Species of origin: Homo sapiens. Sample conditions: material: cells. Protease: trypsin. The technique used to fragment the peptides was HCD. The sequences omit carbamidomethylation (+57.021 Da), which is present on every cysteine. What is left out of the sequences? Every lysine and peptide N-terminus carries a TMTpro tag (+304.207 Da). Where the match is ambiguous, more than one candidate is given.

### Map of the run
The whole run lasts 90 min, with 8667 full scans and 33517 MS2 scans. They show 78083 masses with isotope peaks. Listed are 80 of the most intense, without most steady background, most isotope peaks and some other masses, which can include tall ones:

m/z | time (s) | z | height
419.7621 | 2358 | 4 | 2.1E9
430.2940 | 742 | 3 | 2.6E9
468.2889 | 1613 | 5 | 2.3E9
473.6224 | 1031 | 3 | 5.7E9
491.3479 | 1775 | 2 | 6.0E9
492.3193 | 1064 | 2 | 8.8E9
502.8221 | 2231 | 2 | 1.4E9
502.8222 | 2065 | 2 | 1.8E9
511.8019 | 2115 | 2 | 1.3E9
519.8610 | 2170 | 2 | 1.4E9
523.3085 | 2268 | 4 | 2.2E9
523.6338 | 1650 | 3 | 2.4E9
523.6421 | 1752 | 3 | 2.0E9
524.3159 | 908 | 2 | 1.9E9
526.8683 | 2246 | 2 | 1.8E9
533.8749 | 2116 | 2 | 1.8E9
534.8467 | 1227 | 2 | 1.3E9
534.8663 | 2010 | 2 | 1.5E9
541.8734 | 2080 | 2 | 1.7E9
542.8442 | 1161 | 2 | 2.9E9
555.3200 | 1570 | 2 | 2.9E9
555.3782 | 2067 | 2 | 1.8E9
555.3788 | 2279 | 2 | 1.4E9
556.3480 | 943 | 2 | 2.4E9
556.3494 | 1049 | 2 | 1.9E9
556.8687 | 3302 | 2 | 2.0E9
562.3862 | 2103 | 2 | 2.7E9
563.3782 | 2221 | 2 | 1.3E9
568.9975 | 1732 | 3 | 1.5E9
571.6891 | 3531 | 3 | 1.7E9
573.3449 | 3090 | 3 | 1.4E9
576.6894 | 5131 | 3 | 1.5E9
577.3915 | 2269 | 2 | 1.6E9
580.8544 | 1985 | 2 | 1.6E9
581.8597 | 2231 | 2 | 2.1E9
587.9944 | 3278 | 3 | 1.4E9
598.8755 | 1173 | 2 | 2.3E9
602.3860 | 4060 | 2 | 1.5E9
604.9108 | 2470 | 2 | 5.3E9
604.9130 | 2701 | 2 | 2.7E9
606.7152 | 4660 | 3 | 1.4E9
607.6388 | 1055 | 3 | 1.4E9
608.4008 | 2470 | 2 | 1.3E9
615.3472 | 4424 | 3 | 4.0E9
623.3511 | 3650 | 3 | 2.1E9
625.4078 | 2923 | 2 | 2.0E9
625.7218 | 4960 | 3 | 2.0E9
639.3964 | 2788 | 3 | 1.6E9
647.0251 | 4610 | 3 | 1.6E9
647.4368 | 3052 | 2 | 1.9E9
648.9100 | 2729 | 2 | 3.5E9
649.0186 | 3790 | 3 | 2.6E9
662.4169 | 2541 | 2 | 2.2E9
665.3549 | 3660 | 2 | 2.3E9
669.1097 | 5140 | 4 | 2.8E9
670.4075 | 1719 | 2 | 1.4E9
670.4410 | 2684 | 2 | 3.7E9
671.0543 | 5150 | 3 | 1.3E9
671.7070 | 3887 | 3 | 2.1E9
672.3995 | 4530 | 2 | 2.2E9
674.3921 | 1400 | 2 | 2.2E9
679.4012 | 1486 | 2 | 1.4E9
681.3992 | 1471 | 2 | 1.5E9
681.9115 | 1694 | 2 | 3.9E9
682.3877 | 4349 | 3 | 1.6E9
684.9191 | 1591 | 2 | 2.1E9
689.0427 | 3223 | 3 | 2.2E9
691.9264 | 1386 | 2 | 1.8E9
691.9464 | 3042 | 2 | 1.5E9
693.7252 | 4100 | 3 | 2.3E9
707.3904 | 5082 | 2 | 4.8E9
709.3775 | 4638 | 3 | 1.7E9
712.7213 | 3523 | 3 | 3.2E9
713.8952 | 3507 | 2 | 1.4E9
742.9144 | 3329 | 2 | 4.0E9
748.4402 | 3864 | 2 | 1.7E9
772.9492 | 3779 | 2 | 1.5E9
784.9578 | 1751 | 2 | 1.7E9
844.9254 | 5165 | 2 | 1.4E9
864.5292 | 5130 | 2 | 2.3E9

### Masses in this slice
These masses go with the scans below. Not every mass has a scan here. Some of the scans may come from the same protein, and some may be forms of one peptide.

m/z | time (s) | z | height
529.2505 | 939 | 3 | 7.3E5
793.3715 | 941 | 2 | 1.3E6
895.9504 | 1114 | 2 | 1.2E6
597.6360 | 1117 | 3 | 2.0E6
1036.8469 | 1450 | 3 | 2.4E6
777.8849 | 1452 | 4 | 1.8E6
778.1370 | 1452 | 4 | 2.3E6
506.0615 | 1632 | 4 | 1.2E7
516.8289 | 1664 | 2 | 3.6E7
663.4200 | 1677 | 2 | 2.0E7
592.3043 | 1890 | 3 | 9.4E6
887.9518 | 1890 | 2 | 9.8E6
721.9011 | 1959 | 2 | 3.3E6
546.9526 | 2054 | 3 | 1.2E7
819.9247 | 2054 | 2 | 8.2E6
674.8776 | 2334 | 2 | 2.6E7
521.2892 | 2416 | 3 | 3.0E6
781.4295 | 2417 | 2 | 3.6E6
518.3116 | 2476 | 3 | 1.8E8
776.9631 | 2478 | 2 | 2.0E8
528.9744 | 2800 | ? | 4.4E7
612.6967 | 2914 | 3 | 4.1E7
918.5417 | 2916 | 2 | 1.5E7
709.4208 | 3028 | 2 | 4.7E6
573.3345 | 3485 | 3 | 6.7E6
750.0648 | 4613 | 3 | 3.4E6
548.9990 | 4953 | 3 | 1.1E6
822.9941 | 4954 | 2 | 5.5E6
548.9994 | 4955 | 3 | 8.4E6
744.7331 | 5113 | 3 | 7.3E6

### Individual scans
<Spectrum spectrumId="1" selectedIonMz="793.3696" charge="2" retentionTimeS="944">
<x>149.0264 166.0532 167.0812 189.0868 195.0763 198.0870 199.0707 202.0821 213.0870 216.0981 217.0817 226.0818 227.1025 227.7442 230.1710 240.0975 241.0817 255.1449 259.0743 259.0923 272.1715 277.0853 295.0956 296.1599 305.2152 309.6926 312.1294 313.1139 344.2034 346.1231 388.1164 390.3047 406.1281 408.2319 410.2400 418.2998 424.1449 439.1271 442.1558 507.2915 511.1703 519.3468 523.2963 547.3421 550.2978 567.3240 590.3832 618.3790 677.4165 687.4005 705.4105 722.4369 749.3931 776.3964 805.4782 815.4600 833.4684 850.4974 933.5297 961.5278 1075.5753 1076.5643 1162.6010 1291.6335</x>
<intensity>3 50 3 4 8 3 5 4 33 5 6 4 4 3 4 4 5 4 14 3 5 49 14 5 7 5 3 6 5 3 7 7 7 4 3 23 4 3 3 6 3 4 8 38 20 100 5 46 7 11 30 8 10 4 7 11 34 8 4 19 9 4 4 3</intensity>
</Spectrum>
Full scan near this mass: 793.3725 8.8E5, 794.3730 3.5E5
Call: LEASQQNSEEM(ox), probability 99%
From: B-cell CLL/lymphoma 7 protein family member A (BCL7A, Q4VC05)
Peak assignments:
| m/z | ion |
|---|---|
| 166.05 | y1+ |
| 189.09 | int. SE-CO |
| 198.09 | int. SQ-H2O |
| 199.07 | int. SE-H2O |
| 202.08 | int. NS |
| 216.10 | int. SQ |
| 217.08 | int. SE |
| 241.08 | int. EE-H2O |
| 259.09 | int. EE |
| 277.09 | y2-H2O+ |
| 295.10 | y2+ |
| 305.22 | cleaved tag |
| 346.12 | int. SEE |
| 390.30 | a1+ |
| 406.13 | y3-H2O+ |
| 418.30 | b1+ |
| 511.17 | y4+ |
| 519.35 | a2+ |
| 547.34 | b2+ |
| 590.38 | a3+ |
| 618.38 | b3+ |
| 677.42 | a4+ |
| 687.40 | b4-H2O+ |
| 705.41 | b4+ |
| 805.48 | a5+ |
| 815.46 | b5-H2O+ |
| 833.47 | b5+ |
| 933.53 | a6+ |
| 961.53 | b6+ |
| 1075.58 | b7+ |
| 1162.60 | b8+ |
| 1291.63 | b9+ |

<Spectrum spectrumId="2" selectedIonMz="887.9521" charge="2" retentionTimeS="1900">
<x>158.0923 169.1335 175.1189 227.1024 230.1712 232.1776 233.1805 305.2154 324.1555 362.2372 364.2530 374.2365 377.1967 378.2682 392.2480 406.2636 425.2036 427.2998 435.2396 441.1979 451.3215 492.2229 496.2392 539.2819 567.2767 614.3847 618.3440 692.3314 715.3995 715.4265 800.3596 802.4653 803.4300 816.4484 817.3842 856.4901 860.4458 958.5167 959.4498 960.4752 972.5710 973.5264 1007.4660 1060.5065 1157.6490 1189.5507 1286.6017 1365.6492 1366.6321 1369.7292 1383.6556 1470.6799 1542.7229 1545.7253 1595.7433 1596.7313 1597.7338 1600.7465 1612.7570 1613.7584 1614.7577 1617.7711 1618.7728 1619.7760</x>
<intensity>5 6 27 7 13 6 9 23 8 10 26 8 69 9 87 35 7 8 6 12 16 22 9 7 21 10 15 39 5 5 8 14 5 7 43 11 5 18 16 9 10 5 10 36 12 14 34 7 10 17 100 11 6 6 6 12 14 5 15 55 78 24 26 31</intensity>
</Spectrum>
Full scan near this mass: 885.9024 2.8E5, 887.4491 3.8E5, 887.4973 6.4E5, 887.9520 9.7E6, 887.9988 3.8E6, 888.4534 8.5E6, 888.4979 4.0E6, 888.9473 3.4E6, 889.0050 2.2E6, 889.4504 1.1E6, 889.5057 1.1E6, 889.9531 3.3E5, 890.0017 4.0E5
Call: SPPETAAPVEDMAR, probability 99%
From: Bargin (BARGIN, Q6ZT62) (or a close relative)
Peak assignments:
| m/z | ion |
|---|---|
| 158.09 | y1-NH3+ |
| 175.12 | y1+ |
| 227.10 | int. PE |
| 305.22 | cleaved tag |
| 324.16 | int. PPE |
| 364.25 | a1+ |
| 377.20 | y3+ |
| 392.25 | b1+ |
| 425.20 | int. PPET |
| 441.20 | int. PVED |
| 492.22 | y4+ |
| 496.24 | int. PPETA |
| 567.28 | int. PPETAA |
| 692.33 | y13++ |
| 715.40 | b4+ |
| 800.36 | y7-NH3+ |
| 816.45 | b5+ |
| 817.38 | y7+ |
| 958.52 | b7+ |
| 1060.51 | y10+ |
| 1189.55 | y11+ |
| 1286.60 | y12+ |
| 1365.65 | y13-H2O+ |
| 1366.63 | y13-NH3+ |
| 1383.66 | y13+ |
Further peaks fit a co-eluting peptide: TPDGQGLSTYK, 2+, precursor 888.00. Ions: y1+ 451.32, y2+ 614.38, b3+ 618.34, y3+ 715.43, y4+ 802.47, b6+ 860.45, y6+ 972.57, b7+ 973.53, y8+ 1157.65, y10+ 1369.73

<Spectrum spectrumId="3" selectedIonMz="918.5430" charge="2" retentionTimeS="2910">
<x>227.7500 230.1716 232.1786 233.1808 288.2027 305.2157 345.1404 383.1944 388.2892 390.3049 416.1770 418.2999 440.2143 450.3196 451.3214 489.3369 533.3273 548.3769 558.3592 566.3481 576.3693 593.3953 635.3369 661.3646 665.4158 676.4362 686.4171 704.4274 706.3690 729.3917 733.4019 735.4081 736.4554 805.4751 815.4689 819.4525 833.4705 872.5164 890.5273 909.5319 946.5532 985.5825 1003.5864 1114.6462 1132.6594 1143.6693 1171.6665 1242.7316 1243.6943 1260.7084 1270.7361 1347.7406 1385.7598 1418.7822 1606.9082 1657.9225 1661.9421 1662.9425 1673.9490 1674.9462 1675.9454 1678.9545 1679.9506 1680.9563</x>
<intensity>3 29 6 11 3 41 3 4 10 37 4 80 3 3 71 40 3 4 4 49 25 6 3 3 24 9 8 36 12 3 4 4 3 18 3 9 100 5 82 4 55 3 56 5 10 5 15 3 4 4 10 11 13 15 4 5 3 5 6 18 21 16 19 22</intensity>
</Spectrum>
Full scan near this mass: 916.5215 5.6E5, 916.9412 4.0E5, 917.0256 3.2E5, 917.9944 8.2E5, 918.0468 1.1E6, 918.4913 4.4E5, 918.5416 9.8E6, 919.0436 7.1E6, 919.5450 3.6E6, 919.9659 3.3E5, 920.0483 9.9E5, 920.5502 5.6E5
Call: IASQELGPAVDK, probability 99%
From: Protein bicaudal D homolog 2 (BICD2, Q8TD16)
Peak assignments:
| m/z | ion |
|---|---|
| 305.22 | cleaved tag |
| 345.14 | int. SQE |
| 383.19 | int. PAVD |
| 390.30 | a1+ |
| 416.18 | int. ASQE |
| 418.30 | b1+ |
| 451.32 | y1+ |
| 489.34 | b2+ |
| 548.38 | a3+ |
| 558.36 | b3-H2O+ |
| 566.35 | y2+ |
| 576.37 | b3+ |
| 665.42 | y3+ |
| 676.44 | a4+ |
| 686.42 | b4-H2O+ |
| 704.43 | b4+ |
| 736.46 | y4+ |
| 805.48 | a5+ |
| 833.47 | b5+ |
| 872.52 | y6-H2O+ |
| 890.53 | y6+ |
| 909.53 | precursor-H2O++ |
| 946.55 | b6+ |
| 1114.65 | y8-H2O+ |
| 1132.66 | y8+ |
| 1143.67 | a9+ |
| 1171.67 | b9+ |
| 1243.69 | y9-NH3+ |
| 1260.71 | y9+ |
| 1270.74 | b10+ |
| 1347.74 | y10+ |
| 1385.76 | b11+ |
| 1418.78 | y11+ |

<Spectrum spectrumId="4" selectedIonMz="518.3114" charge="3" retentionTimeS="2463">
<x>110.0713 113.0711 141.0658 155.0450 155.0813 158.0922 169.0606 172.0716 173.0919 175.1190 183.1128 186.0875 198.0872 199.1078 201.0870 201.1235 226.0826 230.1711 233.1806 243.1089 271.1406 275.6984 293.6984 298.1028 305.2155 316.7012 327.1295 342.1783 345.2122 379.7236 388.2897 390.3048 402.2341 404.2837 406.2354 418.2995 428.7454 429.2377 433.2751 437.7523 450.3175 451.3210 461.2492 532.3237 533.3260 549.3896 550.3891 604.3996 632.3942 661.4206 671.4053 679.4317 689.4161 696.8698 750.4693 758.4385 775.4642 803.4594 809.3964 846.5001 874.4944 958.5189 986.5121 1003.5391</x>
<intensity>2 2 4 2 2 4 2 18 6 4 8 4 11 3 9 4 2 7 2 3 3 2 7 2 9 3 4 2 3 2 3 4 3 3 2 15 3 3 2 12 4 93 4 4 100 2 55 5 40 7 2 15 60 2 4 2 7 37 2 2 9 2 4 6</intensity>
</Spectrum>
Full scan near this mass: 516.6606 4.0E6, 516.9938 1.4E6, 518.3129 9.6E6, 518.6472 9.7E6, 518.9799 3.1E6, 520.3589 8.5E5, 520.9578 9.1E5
Call: LDVGNAEVK, probability 99%
From: B-cell receptor-associated protein 31 (BCAP31, P51572)
Peak assignments:
| m/z | ion |
|---|---|
| 158.09 | int. NA-CO |
| 172.07 | int. GN |
| 173.09 | int. AE-CO |
| 186.09 | int. NA |
| 201.09 | int. AE |
| 243.11 | int. GNA |
| 271.14 | int. VGN |
| 275.70 | y2++ |
| 305.22 | cleaved tag |
| 342.18 | int. VGNA |
| 390.30 | a1+ |
| 418.30 | b1+ |
| 451.32 | y1+ |
| 533.33 | b2+ |
| 550.39 | y2+ |
| 604.40 | a3+ |
| 632.39 | b3+ |
| 661.42 | y3-H2O+ |
| 671.41 | b4-H2O+ |
| 679.43 | y3+ |
| 689.42 | b4+ |
| 750.47 | y4+ |
| 775.46 | a5+ |
| 803.46 | b5+ |
| 846.50 | y5-H2O+ |
| 874.49 | b6+ |
| 986.51 | b7-NH3+ |
| 1003.54 | b7+ |

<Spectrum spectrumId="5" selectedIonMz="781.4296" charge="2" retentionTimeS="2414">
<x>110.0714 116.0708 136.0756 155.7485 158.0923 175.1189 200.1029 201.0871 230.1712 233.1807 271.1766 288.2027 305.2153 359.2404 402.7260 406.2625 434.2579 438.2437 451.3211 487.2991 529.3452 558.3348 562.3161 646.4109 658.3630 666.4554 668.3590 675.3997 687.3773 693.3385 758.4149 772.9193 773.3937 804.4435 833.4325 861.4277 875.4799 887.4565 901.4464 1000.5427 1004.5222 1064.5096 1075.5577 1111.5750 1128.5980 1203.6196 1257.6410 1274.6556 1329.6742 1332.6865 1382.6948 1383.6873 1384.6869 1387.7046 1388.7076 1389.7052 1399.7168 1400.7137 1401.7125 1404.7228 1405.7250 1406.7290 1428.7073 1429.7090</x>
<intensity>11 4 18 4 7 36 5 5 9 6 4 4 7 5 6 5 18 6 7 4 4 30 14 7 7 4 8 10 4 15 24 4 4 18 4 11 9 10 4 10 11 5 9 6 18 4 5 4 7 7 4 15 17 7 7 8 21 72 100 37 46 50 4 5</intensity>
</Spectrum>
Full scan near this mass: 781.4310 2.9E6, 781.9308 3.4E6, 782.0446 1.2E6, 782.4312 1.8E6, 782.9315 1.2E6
Call: EQLEAEAQALR, probability 99%
From: Pre-B-cell leukemia transcription factor-interacting protein 1 (PBXIP1, Q96AQ6)
Peak assignments:
| m/z | ion |
|---|---|
| 158.09 | y1-NH3+ |
| 175.12 | y1+ |
| 271.18 | y2-NH3+ |
| 288.20 | y2+ |
| 305.22 | cleaved tag |
| 359.24 | y3+ |
| 406.26 | a1+ |
| 434.26 | b1+ |
| 487.30 | y4+ |
| 558.33 | y5+ |
| 562.32 | b2+ |
| 675.40 | b3+ |
| 687.38 | y6+ |
| 758.41 | y7+ |
| 772.92 | precursor-NH3++ |
| 804.44 | b4+ |
| 875.48 | b5+ |
| 887.46 | y8+ |
| 1000.54 | y9+ |
| 1004.52 | b6+ |
| 1075.56 | b7+ |
| 1111.58 | y10-NH3+ |
| 1128.60 | y10+ |
| 1203.62 | b8+ |
| 1274.66 | b9+ |

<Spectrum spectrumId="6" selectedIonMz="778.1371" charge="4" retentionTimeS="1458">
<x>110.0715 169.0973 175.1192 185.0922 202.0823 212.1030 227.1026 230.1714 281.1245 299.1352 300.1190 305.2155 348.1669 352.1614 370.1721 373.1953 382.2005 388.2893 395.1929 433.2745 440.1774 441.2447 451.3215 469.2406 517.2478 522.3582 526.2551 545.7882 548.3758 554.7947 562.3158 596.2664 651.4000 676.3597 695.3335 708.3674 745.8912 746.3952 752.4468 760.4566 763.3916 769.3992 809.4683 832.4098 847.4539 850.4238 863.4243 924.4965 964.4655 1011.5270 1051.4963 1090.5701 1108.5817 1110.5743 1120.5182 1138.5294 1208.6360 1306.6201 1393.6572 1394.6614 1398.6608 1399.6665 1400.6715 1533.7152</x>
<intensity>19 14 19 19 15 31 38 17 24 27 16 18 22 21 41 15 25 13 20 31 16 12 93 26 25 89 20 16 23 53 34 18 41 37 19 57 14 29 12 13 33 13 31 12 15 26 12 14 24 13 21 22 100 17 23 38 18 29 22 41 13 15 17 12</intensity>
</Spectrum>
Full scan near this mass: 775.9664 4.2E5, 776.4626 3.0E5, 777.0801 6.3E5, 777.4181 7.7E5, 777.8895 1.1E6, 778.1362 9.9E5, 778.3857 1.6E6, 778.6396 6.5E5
Call: QENSSNSSPAPEPNSAVPSDGTEAK selected as M+1, probability 95%
From: B-cell CLL/lymphoma 7 protein family member A (BCL7A, Q4VC05)
Peak assignments:
| m/z | ion |
|---|---|
| 169.10 | int. PA |
| 185.09 | int. SP |
| 202.08 | int. NS |
| 212.10 | int. PN |
| 227.10 | int. PE |
| 281.12 | int. PNS-H2O |
| 299.14 | int. PNS |
| 300.12 | int. PSD |
| 305.22 | cleaved tag |
| 370.17 | int. PNSA |
| 395.19 | int. PAPE |
| 433.27 | b1+ |
| 451.32 | y1+ |
| 469.24 | int. PNSAV |
| 522.36 | y2+ |
| 545.79 | y8-H2O++ |
| 554.79 | y8++ |
| 562.32 | b2+ |
| 596.27 | int. PEPNSA |
| 651.40 | y3+ |
| 676.36 | b3+ |
| 752.45 | y4+ |
| 763.39 | b4+ |
| 809.47 | y5+ |
| 832.41 | b5-H2O+ |
| 850.42 | b5+ |
| 924.50 | y6+ |
| 964.47 | b6+ |
| 1011.53 | y7+ |
| 1051.50 | b7+ |
| 1090.57 | y8-H2O+ |
| 1108.58 | y8+ |
| 1120.52 | b8-H2O+ |
| 1138.53 | b8+ |
| 1306.62 | b10+ |

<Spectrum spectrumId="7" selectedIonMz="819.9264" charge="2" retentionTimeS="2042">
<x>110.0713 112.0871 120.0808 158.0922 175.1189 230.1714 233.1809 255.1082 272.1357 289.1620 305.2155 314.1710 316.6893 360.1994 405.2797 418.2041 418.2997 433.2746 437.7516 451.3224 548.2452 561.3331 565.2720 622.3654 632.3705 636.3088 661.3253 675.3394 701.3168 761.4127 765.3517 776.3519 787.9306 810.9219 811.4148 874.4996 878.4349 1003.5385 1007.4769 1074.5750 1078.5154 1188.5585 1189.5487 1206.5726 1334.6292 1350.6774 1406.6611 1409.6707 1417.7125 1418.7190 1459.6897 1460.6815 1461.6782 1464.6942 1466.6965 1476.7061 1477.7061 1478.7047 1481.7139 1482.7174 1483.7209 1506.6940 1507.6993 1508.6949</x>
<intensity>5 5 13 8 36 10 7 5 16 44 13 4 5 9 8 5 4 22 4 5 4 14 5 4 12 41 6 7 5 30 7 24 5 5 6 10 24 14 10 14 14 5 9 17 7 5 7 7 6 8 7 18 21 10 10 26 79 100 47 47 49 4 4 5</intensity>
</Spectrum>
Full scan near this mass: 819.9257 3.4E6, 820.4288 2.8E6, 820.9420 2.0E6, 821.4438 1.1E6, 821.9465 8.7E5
Call: QQAELEAFENR, probability 99%
From: NF-X1-type zinc finger protein NFXL1 (NFXL1, Q6ZNB6)
Peak assignments:
| m/z | ion |
|---|---|
| 112.09 | immonium R-NH3 |
| 120.08 | immonium F |
| 158.09 | y1-NH3+ |
| 175.12 | y1+ |
| 272.14 | y2-NH3+ |
| 289.16 | y2+ |
| 305.22 | cleaved tag |
| 314.17 | int. AEL |
| 405.28 | a1+ |
| 418.20 | y3+ |
| 433.27 | b1+ |
| 548.25 | y4-NH3+ |
| 561.33 | b2+ |
| 565.27 | y4+ |
| 632.37 | b3+ |
| 636.31 | y5+ |
| 761.41 | b4+ |
| 765.35 | y6+ |
| 810.92 | precursor-H2O++ |
| 811.41 | precursor-NH3++ |
| 874.50 | b5+ |
| 878.43 | y7+ |
| 1003.54 | b6+ |
| 1007.48 | y8+ |
| 1074.58 | b7+ |
| 1078.52 | y9+ |
| 1188.56 | y10-H2O+ |
| 1189.55 | y10-NH3+ |
| 1206.57 | y10+ |
| 1350.68 | b9+ |

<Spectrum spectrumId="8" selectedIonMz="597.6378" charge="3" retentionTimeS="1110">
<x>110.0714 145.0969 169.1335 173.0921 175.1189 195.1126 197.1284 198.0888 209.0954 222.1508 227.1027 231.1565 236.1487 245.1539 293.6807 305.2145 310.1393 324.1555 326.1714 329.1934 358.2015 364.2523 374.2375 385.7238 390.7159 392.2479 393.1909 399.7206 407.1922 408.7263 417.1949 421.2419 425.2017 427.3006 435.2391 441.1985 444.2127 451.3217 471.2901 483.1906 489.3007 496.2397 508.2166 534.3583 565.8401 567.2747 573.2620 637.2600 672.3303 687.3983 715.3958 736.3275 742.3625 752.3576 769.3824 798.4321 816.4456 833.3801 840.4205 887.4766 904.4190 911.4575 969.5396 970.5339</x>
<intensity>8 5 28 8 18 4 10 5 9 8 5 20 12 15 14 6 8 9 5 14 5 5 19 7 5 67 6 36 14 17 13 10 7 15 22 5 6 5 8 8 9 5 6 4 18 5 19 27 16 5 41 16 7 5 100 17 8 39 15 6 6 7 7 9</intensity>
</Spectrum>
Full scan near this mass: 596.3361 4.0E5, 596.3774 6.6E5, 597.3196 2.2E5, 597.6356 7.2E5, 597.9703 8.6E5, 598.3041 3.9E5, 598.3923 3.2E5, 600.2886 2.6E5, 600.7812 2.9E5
Against scan 2, this peptide measures about 16.00 Da heavier. Recurring here: that scan's b1+, b4+, b5+ and y1+. Shifted by that mass: scan 2's y3+ to 393.19, y4+ to 508.22, y7+ to 833.38.
Call: SPPETAAPVEDM(ox)AR, probability 99%
From: Bargin (BARGIN, Q6ZT62) (or a close relative)
Peak assignments:
| m/z | ion |
|---|---|
| 175.12 | y1+ |
| 305.21 | cleaved tag |
| 324.16 | int. PPE |
| 326.17 | int. PVE |
| 329.19 | y3-CH4SO+ |
| 364.25 | a1+ |
| 392.25 | b1+ |
| 393.19 | y3+ |
| 417.19 | y7++ |
| 425.20 | int. PPET |
| 441.20 | int. PVED |
| 471.29 | b2-H2O+ |
| 489.30 | b2+ |
| 496.24 | int. PPETA |
| 508.22 | y4+ |
| 567.27 | int. PPETAA |
| 573.26 | y5-CH4SO+ |
| 637.26 | y5+ |
| 672.33 | y6-CH4SO+ |
| 687.40 | a4+ |
| 715.40 | b4+ |
| 736.33 | y6+ |
| 769.38 | y7-CH4SO+ |
| 798.43 | b5-H2O+ |
| 816.45 | b5+ |
| 833.38 | y7+ |
| 840.42 | y8-CH4SO+ |
| 887.48 | b6+ |
| 904.42 | y8+ |
| 911.46 | y9-CH4SO+ |

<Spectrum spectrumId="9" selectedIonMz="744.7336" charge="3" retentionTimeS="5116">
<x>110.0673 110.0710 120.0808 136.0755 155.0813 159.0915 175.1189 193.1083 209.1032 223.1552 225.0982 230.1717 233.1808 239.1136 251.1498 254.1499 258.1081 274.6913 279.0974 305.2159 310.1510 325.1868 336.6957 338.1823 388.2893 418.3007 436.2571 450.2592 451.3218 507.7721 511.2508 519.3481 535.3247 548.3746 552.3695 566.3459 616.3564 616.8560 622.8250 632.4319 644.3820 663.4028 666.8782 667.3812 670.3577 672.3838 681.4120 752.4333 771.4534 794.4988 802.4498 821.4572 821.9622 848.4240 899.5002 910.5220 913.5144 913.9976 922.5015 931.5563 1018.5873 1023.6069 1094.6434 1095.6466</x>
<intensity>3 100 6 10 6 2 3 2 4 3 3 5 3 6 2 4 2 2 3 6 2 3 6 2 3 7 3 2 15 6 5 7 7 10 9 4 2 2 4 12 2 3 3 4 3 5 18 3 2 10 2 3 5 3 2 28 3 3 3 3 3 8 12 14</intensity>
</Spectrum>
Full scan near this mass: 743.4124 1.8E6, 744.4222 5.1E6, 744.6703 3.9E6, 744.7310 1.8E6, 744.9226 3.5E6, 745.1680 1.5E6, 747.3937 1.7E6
Call: MVHVQDFTAFWDK, probability 99%
From: ATP-binding cassette sub-family C member 4 (ABCC4, O15439)
Peak assignments:
| m/z | ion |
|---|---|
| 110.07 | immonium H |
| 120.08 | immonium F |
| 159.09 | immonium W |
| 305.22 | cleaved tag |
| 336.70 | b3++ |
| 436.26 | b1+ |
| 450.26 | b5++ |
| 451.32 | y1+ |
| 507.77 | b6++ |
| 535.32 | b2+ |
| 566.35 | y2+ |
| 622.83 | b8-H2O++ |
| 644.38 | a3+ |
| 672.38 | b3+ |
| 752.43 | y3+ |
| 771.45 | b4+ |

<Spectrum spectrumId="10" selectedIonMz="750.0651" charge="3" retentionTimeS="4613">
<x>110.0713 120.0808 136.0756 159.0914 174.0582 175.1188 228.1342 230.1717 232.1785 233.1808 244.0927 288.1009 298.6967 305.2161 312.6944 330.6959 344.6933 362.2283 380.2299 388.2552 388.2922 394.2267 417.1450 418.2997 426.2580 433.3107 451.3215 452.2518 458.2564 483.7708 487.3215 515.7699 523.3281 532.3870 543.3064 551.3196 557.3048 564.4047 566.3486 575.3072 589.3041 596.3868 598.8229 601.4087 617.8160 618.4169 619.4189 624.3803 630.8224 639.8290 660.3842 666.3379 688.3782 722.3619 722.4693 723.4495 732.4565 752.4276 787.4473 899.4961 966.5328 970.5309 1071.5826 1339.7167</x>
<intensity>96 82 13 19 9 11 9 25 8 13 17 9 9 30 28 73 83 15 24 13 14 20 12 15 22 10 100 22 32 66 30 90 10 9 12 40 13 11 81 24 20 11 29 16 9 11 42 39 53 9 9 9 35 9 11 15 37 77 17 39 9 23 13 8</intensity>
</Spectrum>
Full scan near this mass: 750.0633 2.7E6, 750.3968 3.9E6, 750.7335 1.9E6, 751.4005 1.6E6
Compared with scan 9, the neutral mass is about 15.99 Da heavier. Shared peaks include that scan's y1+, y2+ and y3+. Shifted by that mass, divided by the ion's charge: that scan's b1+ to 452.25, b2+ to 551.32, b3+ to 688.38, b3++ to 344.69, b4+ to 787.45.
Call: M(ox)VHVQDFTAFWDK, probability 99%
From: ATP-binding cassette sub-family C member 4 (ABCC4, O15439)
Peak assignments:
| m/z | ion |
|---|---|
| 110.07 | immonium H |
| 120.08 | immonium F |
| 159.09 | immonium W |
| 228.13 | int. VQ |
| 244.09 | int. QD |
| 305.22 | cleaved tag |
| 344.69 | b3++ |
| 394.23 | b4++ |
| 433.31 | y1-H2O+ |
| 451.32 | y1+ |
| 452.25 | b1+ |
| 458.26 | b5++ |
| 487.32 | b2-CH4SO+ |
| 515.77 | b6++ |
| 523.33 | a2+ |
| 551.32 | b2+ |
| 566.35 | y2+ |
| 589.30 | b7++ |
| 624.38 | b3-CH4SO+ |
| 630.82 | b8-H2O++ |
| 639.83 | b8++ |
| 660.38 | a3+ |
| 666.34 | b9-H2O++ |
| 688.38 | b3+ |
| 722.36 | y9-H2O++ |
| 723.45 | b4-CH4SO+ |
| 752.43 | y3+ |
| 787.45 | b4+ |
| 899.50 | y4+ |
| 966.53 | b6-CH4SO+ |
| 970.53 | y5+ |
| 1071.58 | y6+ |

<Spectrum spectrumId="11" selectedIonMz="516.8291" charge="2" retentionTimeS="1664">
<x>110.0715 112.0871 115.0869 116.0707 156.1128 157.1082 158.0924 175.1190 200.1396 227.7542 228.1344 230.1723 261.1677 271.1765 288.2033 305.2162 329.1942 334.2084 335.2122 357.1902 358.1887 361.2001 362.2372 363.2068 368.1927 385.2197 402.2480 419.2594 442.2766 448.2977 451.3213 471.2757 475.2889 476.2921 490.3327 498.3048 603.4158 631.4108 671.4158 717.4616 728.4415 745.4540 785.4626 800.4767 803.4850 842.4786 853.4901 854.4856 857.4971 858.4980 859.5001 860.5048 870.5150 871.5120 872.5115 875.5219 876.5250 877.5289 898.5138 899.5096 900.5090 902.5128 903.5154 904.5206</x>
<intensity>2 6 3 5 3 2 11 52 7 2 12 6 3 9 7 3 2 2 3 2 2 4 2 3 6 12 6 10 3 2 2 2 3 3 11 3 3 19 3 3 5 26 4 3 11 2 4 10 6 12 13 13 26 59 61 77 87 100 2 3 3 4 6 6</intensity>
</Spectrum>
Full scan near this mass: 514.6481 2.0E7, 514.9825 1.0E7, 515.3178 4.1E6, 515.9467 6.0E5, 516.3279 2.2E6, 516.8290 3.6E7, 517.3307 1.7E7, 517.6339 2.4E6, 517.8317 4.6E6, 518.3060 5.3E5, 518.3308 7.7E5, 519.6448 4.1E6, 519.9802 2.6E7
Call: GGVINLR, probability 95%
From: tRNA (adenine(58)-N(1))-methyltransferase non-catalytic subunit TRM6 (TRMT6, Q9UJA5)
Peak assignments:
| m/z | ion |
|---|---|
| 112.09 | immonium R-NH3 |
| 157.11 | y1-H2O+ |
| 158.09 | y1-NH3+ |
| 175.12 | y1+ |
| 271.18 | y2-NH3+ |
| 288.20 | y2+ |
| 305.22 | cleaved tag |
| 362.24 | b1+ |
| 385.22 | y3-NH3+ |
| 402.25 | y3+ |
| 419.26 | b2+ |
| 490.33 | a3+ |
| 498.30 | y4-NH3+ |
| 603.42 | a4+ |
| 631.41 | b4+ |
| 671.42 | y6+ |
| 717.46 | a5+ |
| 745.45 | b5+ |

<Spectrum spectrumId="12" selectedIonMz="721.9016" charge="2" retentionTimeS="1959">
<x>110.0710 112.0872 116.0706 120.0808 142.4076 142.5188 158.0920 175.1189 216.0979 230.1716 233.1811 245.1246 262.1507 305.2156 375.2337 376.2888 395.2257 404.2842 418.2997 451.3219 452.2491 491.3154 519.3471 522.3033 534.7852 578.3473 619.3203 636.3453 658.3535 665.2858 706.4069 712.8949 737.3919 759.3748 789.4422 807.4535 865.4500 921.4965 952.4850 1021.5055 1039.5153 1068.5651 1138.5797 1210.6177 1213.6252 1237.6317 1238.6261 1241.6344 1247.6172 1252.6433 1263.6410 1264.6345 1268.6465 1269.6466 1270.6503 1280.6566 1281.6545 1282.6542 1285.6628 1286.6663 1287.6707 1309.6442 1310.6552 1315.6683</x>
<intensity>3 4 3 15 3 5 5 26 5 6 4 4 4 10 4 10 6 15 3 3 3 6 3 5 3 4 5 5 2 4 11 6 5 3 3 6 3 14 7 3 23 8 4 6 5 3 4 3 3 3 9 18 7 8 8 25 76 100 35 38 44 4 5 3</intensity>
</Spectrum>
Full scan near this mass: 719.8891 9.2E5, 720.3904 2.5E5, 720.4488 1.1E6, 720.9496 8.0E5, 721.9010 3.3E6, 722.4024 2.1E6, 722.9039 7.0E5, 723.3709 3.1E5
Call: VSSQTNFLSR, probability 99%
From: Phosphatidylcholine:ceramide cholinephosphotransferase 2 (SGMS2, Q8NHU3)
Peak assignments:
| m/z | ion |
|---|---|
| 112.09 | immonium R-NH3 |
| 120.08 | immonium F |
| 158.09 | y1-NH3+ |
| 175.12 | y1+ |
| 245.12 | y2-NH3+ |
| 262.15 | y2+ |
| 305.22 | cleaved tag |
| 375.23 | y3+ |
| 376.29 | a1+ |
| 404.28 | b1+ |
| 491.32 | b2+ |
| 522.30 | y4+ |
| 578.35 | b3+ |
| 619.32 | y5-NH3+ |
| 636.35 | y5+ |
| 706.41 | b4+ |
| 712.89 | precursor-H2O++ |
| 737.39 | y6+ |
| 789.44 | b5-H2O+ |
| 807.45 | b5+ |
| 865.45 | y7+ |
| 921.50 | b6+ |
| 952.49 | y8+ |
| 1021.51 | y9-H2O+ |
| 1039.52 | y9+ |
| 1068.57 | b7+ |

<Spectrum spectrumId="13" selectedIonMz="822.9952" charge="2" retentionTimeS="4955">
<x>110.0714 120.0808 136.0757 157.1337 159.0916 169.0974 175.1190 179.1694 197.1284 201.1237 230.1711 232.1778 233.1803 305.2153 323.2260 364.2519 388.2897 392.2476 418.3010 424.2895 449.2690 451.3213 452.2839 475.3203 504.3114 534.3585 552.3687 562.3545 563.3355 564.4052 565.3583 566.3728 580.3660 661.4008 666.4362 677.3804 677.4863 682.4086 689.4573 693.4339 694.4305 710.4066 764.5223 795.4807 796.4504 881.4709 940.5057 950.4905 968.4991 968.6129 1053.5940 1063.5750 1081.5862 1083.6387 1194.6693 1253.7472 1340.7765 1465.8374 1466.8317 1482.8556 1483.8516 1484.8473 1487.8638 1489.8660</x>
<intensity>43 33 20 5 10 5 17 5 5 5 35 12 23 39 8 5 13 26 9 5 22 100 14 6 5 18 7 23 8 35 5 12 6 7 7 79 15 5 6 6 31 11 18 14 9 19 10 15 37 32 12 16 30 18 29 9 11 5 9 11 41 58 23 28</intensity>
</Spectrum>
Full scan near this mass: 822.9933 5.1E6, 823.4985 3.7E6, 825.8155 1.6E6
Call: SGIDFGSLLK, probability 99%
From: ATP-binding cassette sub-family C member 4 (ABCC4, O15439)
Peak assignments:
| m/z | ion |
|---|---|
| 120.08 | immonium F |
| 201.12 | int. SL |
| 305.22 | cleaved tag |
| 364.25 | a1+ |
| 392.25 | b1+ |
| 449.27 | b2+ |
| 451.32 | y1+ |
| 534.36 | a3+ |
| 562.35 | b3+ |
| 564.41 | y2+ |
| 677.38 | b4+ |
| 677.49 | y3+ |
| 764.52 | y4+ |
| 881.47 | b6+ |
| 940.51 | a7+ |
| 950.49 | b7-H2O+ |
| 968.50 | b7+ |
| 968.61 | y6+ |
| 1053.59 | a8+ |
| 1063.58 | b8-H2O+ |
| 1081.59 | b8+ |
| 1083.64 | y7+ |
| 1194.67 | b9+ |
| 1253.75 | y9+ |

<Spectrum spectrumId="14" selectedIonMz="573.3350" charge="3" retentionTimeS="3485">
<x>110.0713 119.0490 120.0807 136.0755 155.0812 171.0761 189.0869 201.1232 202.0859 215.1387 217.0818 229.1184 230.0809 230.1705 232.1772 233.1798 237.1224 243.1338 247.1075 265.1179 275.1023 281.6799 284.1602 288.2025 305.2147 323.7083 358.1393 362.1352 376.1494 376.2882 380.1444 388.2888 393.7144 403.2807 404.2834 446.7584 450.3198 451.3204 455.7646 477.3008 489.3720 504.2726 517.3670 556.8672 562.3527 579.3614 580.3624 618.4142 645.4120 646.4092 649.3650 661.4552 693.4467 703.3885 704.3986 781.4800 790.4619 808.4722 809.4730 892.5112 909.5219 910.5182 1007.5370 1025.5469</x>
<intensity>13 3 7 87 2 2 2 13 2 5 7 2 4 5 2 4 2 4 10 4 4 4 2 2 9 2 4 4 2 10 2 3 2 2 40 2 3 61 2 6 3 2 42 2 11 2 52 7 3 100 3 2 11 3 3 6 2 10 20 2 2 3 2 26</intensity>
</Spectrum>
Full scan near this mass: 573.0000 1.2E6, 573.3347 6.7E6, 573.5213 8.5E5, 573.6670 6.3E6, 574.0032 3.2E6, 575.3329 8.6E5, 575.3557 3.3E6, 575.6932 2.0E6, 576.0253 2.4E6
Call: VIEYTDLEK, probability 99%
From: ATP-binding cassette sub-family C member 4 (ABCC4, O15439)
Peak assignments:
| m/z | ion |
|---|---|
| 136.08 | immonium Y |
| 189.09 | int. TD-CO |
| 201.12 | int. DL-CO |
| 215.14 | int. IE-CO |
| 217.08 | int. TD |
| 229.12 | int. DL |
| 237.12 | int. YT-CO |
| 243.13 | int. IE |
| 247.11 | int. YT-H2O |
| 265.12 | int. YT |
| 281.68 | y2-H2O++ |
| 305.21 | cleaved tag |
| 362.14 | int. YTD-H2O |
| 376.29 | a1+ |
| 380.14 | int. YTD |
| 404.28 | b1+ |
| 451.32 | y1+ |
| 489.37 | a2+ |
| 517.37 | b2+ |
| 562.35 | y2-H2O+ |
| 580.36 | y2+ |
| 618.41 | a3+ |
| 646.41 | b3+ |
| 693.45 | y3+ |
| 781.48 | a4+ |
| 790.46 | y4-H2O+ |
| 808.47 | y4+ |
| 809.47 | b4+ |
| 892.51 | b5-H2O+ |
| 909.52 | y5+ |
| 910.52 | b5+ |
| 1007.54 | b6-H2O+ |
| 1025.55 | b6+ |

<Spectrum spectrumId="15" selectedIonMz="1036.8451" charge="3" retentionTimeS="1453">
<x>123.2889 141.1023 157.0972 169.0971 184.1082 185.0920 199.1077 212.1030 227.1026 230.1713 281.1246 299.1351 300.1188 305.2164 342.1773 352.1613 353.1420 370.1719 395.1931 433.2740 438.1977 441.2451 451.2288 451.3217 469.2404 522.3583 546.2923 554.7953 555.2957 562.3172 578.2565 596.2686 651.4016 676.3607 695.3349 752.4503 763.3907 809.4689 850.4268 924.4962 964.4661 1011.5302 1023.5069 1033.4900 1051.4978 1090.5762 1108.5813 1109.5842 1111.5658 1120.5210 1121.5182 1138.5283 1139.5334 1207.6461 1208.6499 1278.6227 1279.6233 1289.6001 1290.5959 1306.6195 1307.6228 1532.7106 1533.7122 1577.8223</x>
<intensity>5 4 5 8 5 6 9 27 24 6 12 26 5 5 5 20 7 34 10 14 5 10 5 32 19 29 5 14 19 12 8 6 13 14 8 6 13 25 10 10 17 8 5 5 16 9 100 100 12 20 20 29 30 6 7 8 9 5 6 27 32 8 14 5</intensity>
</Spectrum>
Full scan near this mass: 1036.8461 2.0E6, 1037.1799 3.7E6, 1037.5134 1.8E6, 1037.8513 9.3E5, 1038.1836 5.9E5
Call: QENSSNSSPAPEPNSAVPSDGTEAK, probability 99%
From: B-cell CLL/lymphoma 7 protein family member A (BCL7A, Q4VC05)
Peak assignments:
| m/z | ion |
|---|---|
| 141.10 | int. PA-CO |
| 157.10 | int. SP-CO |
| 169.10 | int. PA |
| 184.11 | int. PN-CO |
| 185.09 | int. SP |
| 199.11 | int. PE-CO |
| 212.10 | int. PN |
| 227.10 | int. PE |
| 281.12 | int. PNS-H2O |
| 299.14 | int. PNS |
| 300.12 | int. PSD |
| 305.22 | cleaved tag |
| 370.17 | int. PNSA |
| 395.19 | int. PAPE |
| 433.27 | b1+ |
| 438.20 | int. PEPN |
| 451.32 | y1+ |
| 469.24 | int. PNSAV |
| 522.36 | y2+ |
| 554.80 | y8++ |
| 555.30 | y8++ 13C |
| 562.32 | b2+ |
| 596.27 | int. PEPNSA |
| 651.40 | y3+ |
| 676.36 | b3+ |
| 752.45 | y4+ |
| 763.39 | b4+ |
| 809.47 | y5+ |
| 850.43 | b5+ |
| 924.50 | y6+ |
| 964.47 | b6+ |
| 1011.53 | y7+ |
| 1023.51 | a7+ |
| 1033.49 | b7-H2O+ |
| 1051.50 | b7+ |
| 1090.58 | y8-H2O+ |
| 1108.58 | y8+ |
| 1109.58 | y8+ 13C |
| 1120.52 | b8-H2O+ |
| 1121.52 | b8-H2O+ 13C |
| 1138.53 | b8+ |
| 1139.53 | b8+ 13C |
| 1207.65 | y9+ |
| 1208.65 | y9+ 13C |
| 1278.62 | a10+ |
| 1279.62 | a10+ 13C |
| 1289.60 | b10-NH3+ |
| 1290.60 | b10-NH3+ 13C |
| 1306.62 | b10+ |
| 1307.62 | b10+ 13C |
| 1532.71 | b12+ |
| 1533.71 | b12+ 13C |

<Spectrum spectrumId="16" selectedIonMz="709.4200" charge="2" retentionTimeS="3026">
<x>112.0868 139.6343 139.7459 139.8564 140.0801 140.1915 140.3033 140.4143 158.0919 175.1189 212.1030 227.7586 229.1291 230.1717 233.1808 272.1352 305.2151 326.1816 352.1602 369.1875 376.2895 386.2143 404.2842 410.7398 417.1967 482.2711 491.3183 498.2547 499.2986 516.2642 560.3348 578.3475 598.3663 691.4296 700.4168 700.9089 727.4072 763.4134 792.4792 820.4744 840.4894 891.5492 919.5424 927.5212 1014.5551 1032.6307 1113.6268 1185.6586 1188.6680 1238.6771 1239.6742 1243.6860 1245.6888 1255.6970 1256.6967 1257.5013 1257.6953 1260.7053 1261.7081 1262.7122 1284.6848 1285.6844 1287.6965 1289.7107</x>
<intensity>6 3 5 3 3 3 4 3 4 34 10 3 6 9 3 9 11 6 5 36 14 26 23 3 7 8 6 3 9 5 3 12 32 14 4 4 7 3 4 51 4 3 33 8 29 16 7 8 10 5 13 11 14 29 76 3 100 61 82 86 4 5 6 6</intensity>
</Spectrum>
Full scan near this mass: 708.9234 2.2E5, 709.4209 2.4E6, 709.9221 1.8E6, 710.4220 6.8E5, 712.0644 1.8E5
Call: VSSLEVLPNR, probability 99%
From: Spindlin-3 (SPIN3, Q5JUX0)
Peak assignments:
| m/z | ion |
|---|---|
| 112.09 | immonium R-NH3 |
| 158.09 | y1-NH3+ |
| 175.12 | y1+ |
| 272.14 | y2-NH3+ |
| 305.22 | cleaved tag |
| 369.19 | y3-NH3+ |
| 376.29 | a1+ |
| 386.21 | y3+ |
| 404.28 | b1+ |
| 417.20 | int. SSLE |
| 482.27 | y4-NH3+ |
| 491.32 | b2+ |
| 499.30 | y4+ |
| 560.33 | b3-H2O+ |
| 578.35 | b3+ |
| 598.37 | y5+ |
| 691.43 | b4+ |
| 700.42 | precursor-H2O++ |
| 700.91 | precursor-NH3++ |
| 727.41 | y6+ |
| 792.48 | a5+ |
| 820.47 | b5+ |
| 840.49 | y7+ |
| 891.55 | a6+ |
| 919.54 | b6+ |
| 927.52 | y8+ |
| 1014.56 | y9+ |
| 1032.63 | b7+ |

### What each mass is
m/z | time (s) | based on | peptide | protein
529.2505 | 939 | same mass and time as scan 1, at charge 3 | LEASQQNSEEM(ox) | BCL7A
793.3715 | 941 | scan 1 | LEASQQNSEEM(ox) | BCL7A
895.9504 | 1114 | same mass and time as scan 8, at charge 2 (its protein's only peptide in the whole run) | SPPETAAPVEDM(ox)AR | BARGIN (or a close relative) (rests on one peptide)
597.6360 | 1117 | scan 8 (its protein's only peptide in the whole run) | SPPETAAPVEDM(ox)AR | BARGIN (or a close relative) (rests on one peptide)
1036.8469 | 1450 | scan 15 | QENSSNSSPAPEPNSAVPSDGTEAK | BCL7A
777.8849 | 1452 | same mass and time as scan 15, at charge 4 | QENSSNSSPAPEPNSAVPSDGTEAK | BCL7A
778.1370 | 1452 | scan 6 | QENSSNSSPAPEPNSAVPSDGTEAK selected as M+1 | BCL7A
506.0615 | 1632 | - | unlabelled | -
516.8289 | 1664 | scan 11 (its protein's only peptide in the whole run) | GGVINLR | TRMT6 (rests on one peptide)
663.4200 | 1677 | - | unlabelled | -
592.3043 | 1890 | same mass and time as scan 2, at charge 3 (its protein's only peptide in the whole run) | SPPETAAPVEDMAR | BARGIN (or a close relative) (rests on one peptide)
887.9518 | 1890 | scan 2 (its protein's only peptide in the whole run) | SPPETAAPVEDMAR | BARGIN (or a close relative) (rests on one peptide)
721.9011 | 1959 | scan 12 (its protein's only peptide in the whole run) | VSSQTNFLSR | SGMS2 (rests on one peptide)
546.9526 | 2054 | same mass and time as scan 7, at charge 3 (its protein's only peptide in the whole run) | QQAELEAFENR | NFXL1 (rests on one peptide)
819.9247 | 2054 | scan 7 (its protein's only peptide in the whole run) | QQAELEAFENR | NFXL1 (rests on one peptide)
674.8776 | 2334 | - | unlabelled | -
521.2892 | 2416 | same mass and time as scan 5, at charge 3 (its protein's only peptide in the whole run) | EQLEAEAQALR | PBXIP1 (rests on one peptide)
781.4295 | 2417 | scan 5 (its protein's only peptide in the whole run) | EQLEAEAQALR | PBXIP1 (rests on one peptide)
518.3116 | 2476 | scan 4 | LDVGNAEVK | BCAP31
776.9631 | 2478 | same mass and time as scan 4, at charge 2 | LDVGNAEVK | BCAP31
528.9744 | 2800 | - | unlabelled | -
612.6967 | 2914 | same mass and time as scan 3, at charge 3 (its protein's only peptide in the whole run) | IASQELGPAVDK | BICD2 (rests on one peptide)
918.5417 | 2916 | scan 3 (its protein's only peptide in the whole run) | IASQELGPAVDK | BICD2 (rests on one peptide)
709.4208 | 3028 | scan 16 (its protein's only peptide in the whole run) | VSSLEVLPNR | SPIN3 (rests on one peptide)
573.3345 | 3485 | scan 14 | VIEYTDLEK | ABCC4
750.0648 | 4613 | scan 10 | M(ox)VHVQDFTAFWDK | ABCC4
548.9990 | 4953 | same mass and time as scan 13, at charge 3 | SGIDFGSLLK | ABCC4
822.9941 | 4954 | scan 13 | SGIDFGSLLK | ABCC4
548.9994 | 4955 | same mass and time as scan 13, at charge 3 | SGIDFGSLLK | ABCC4
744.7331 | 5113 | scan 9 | MVHVQDFTAFWDK | ABCC4

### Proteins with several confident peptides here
- Scans 1, 6 and 15: 2 peptides of B-cell CLL/lymphoma 7 protein family member A (BCL7A, Q4VC05). These scans cover residues 107-131 and 200-210 of its 210 residues.
- Scans 9, 10, 13 and 14: 3 peptides of ATP-binding cassette sub-family C member 4 (ABCC4, O15439). These scans cover residues 409-421, 623-632 and 1013-1021 of its 1325 residues.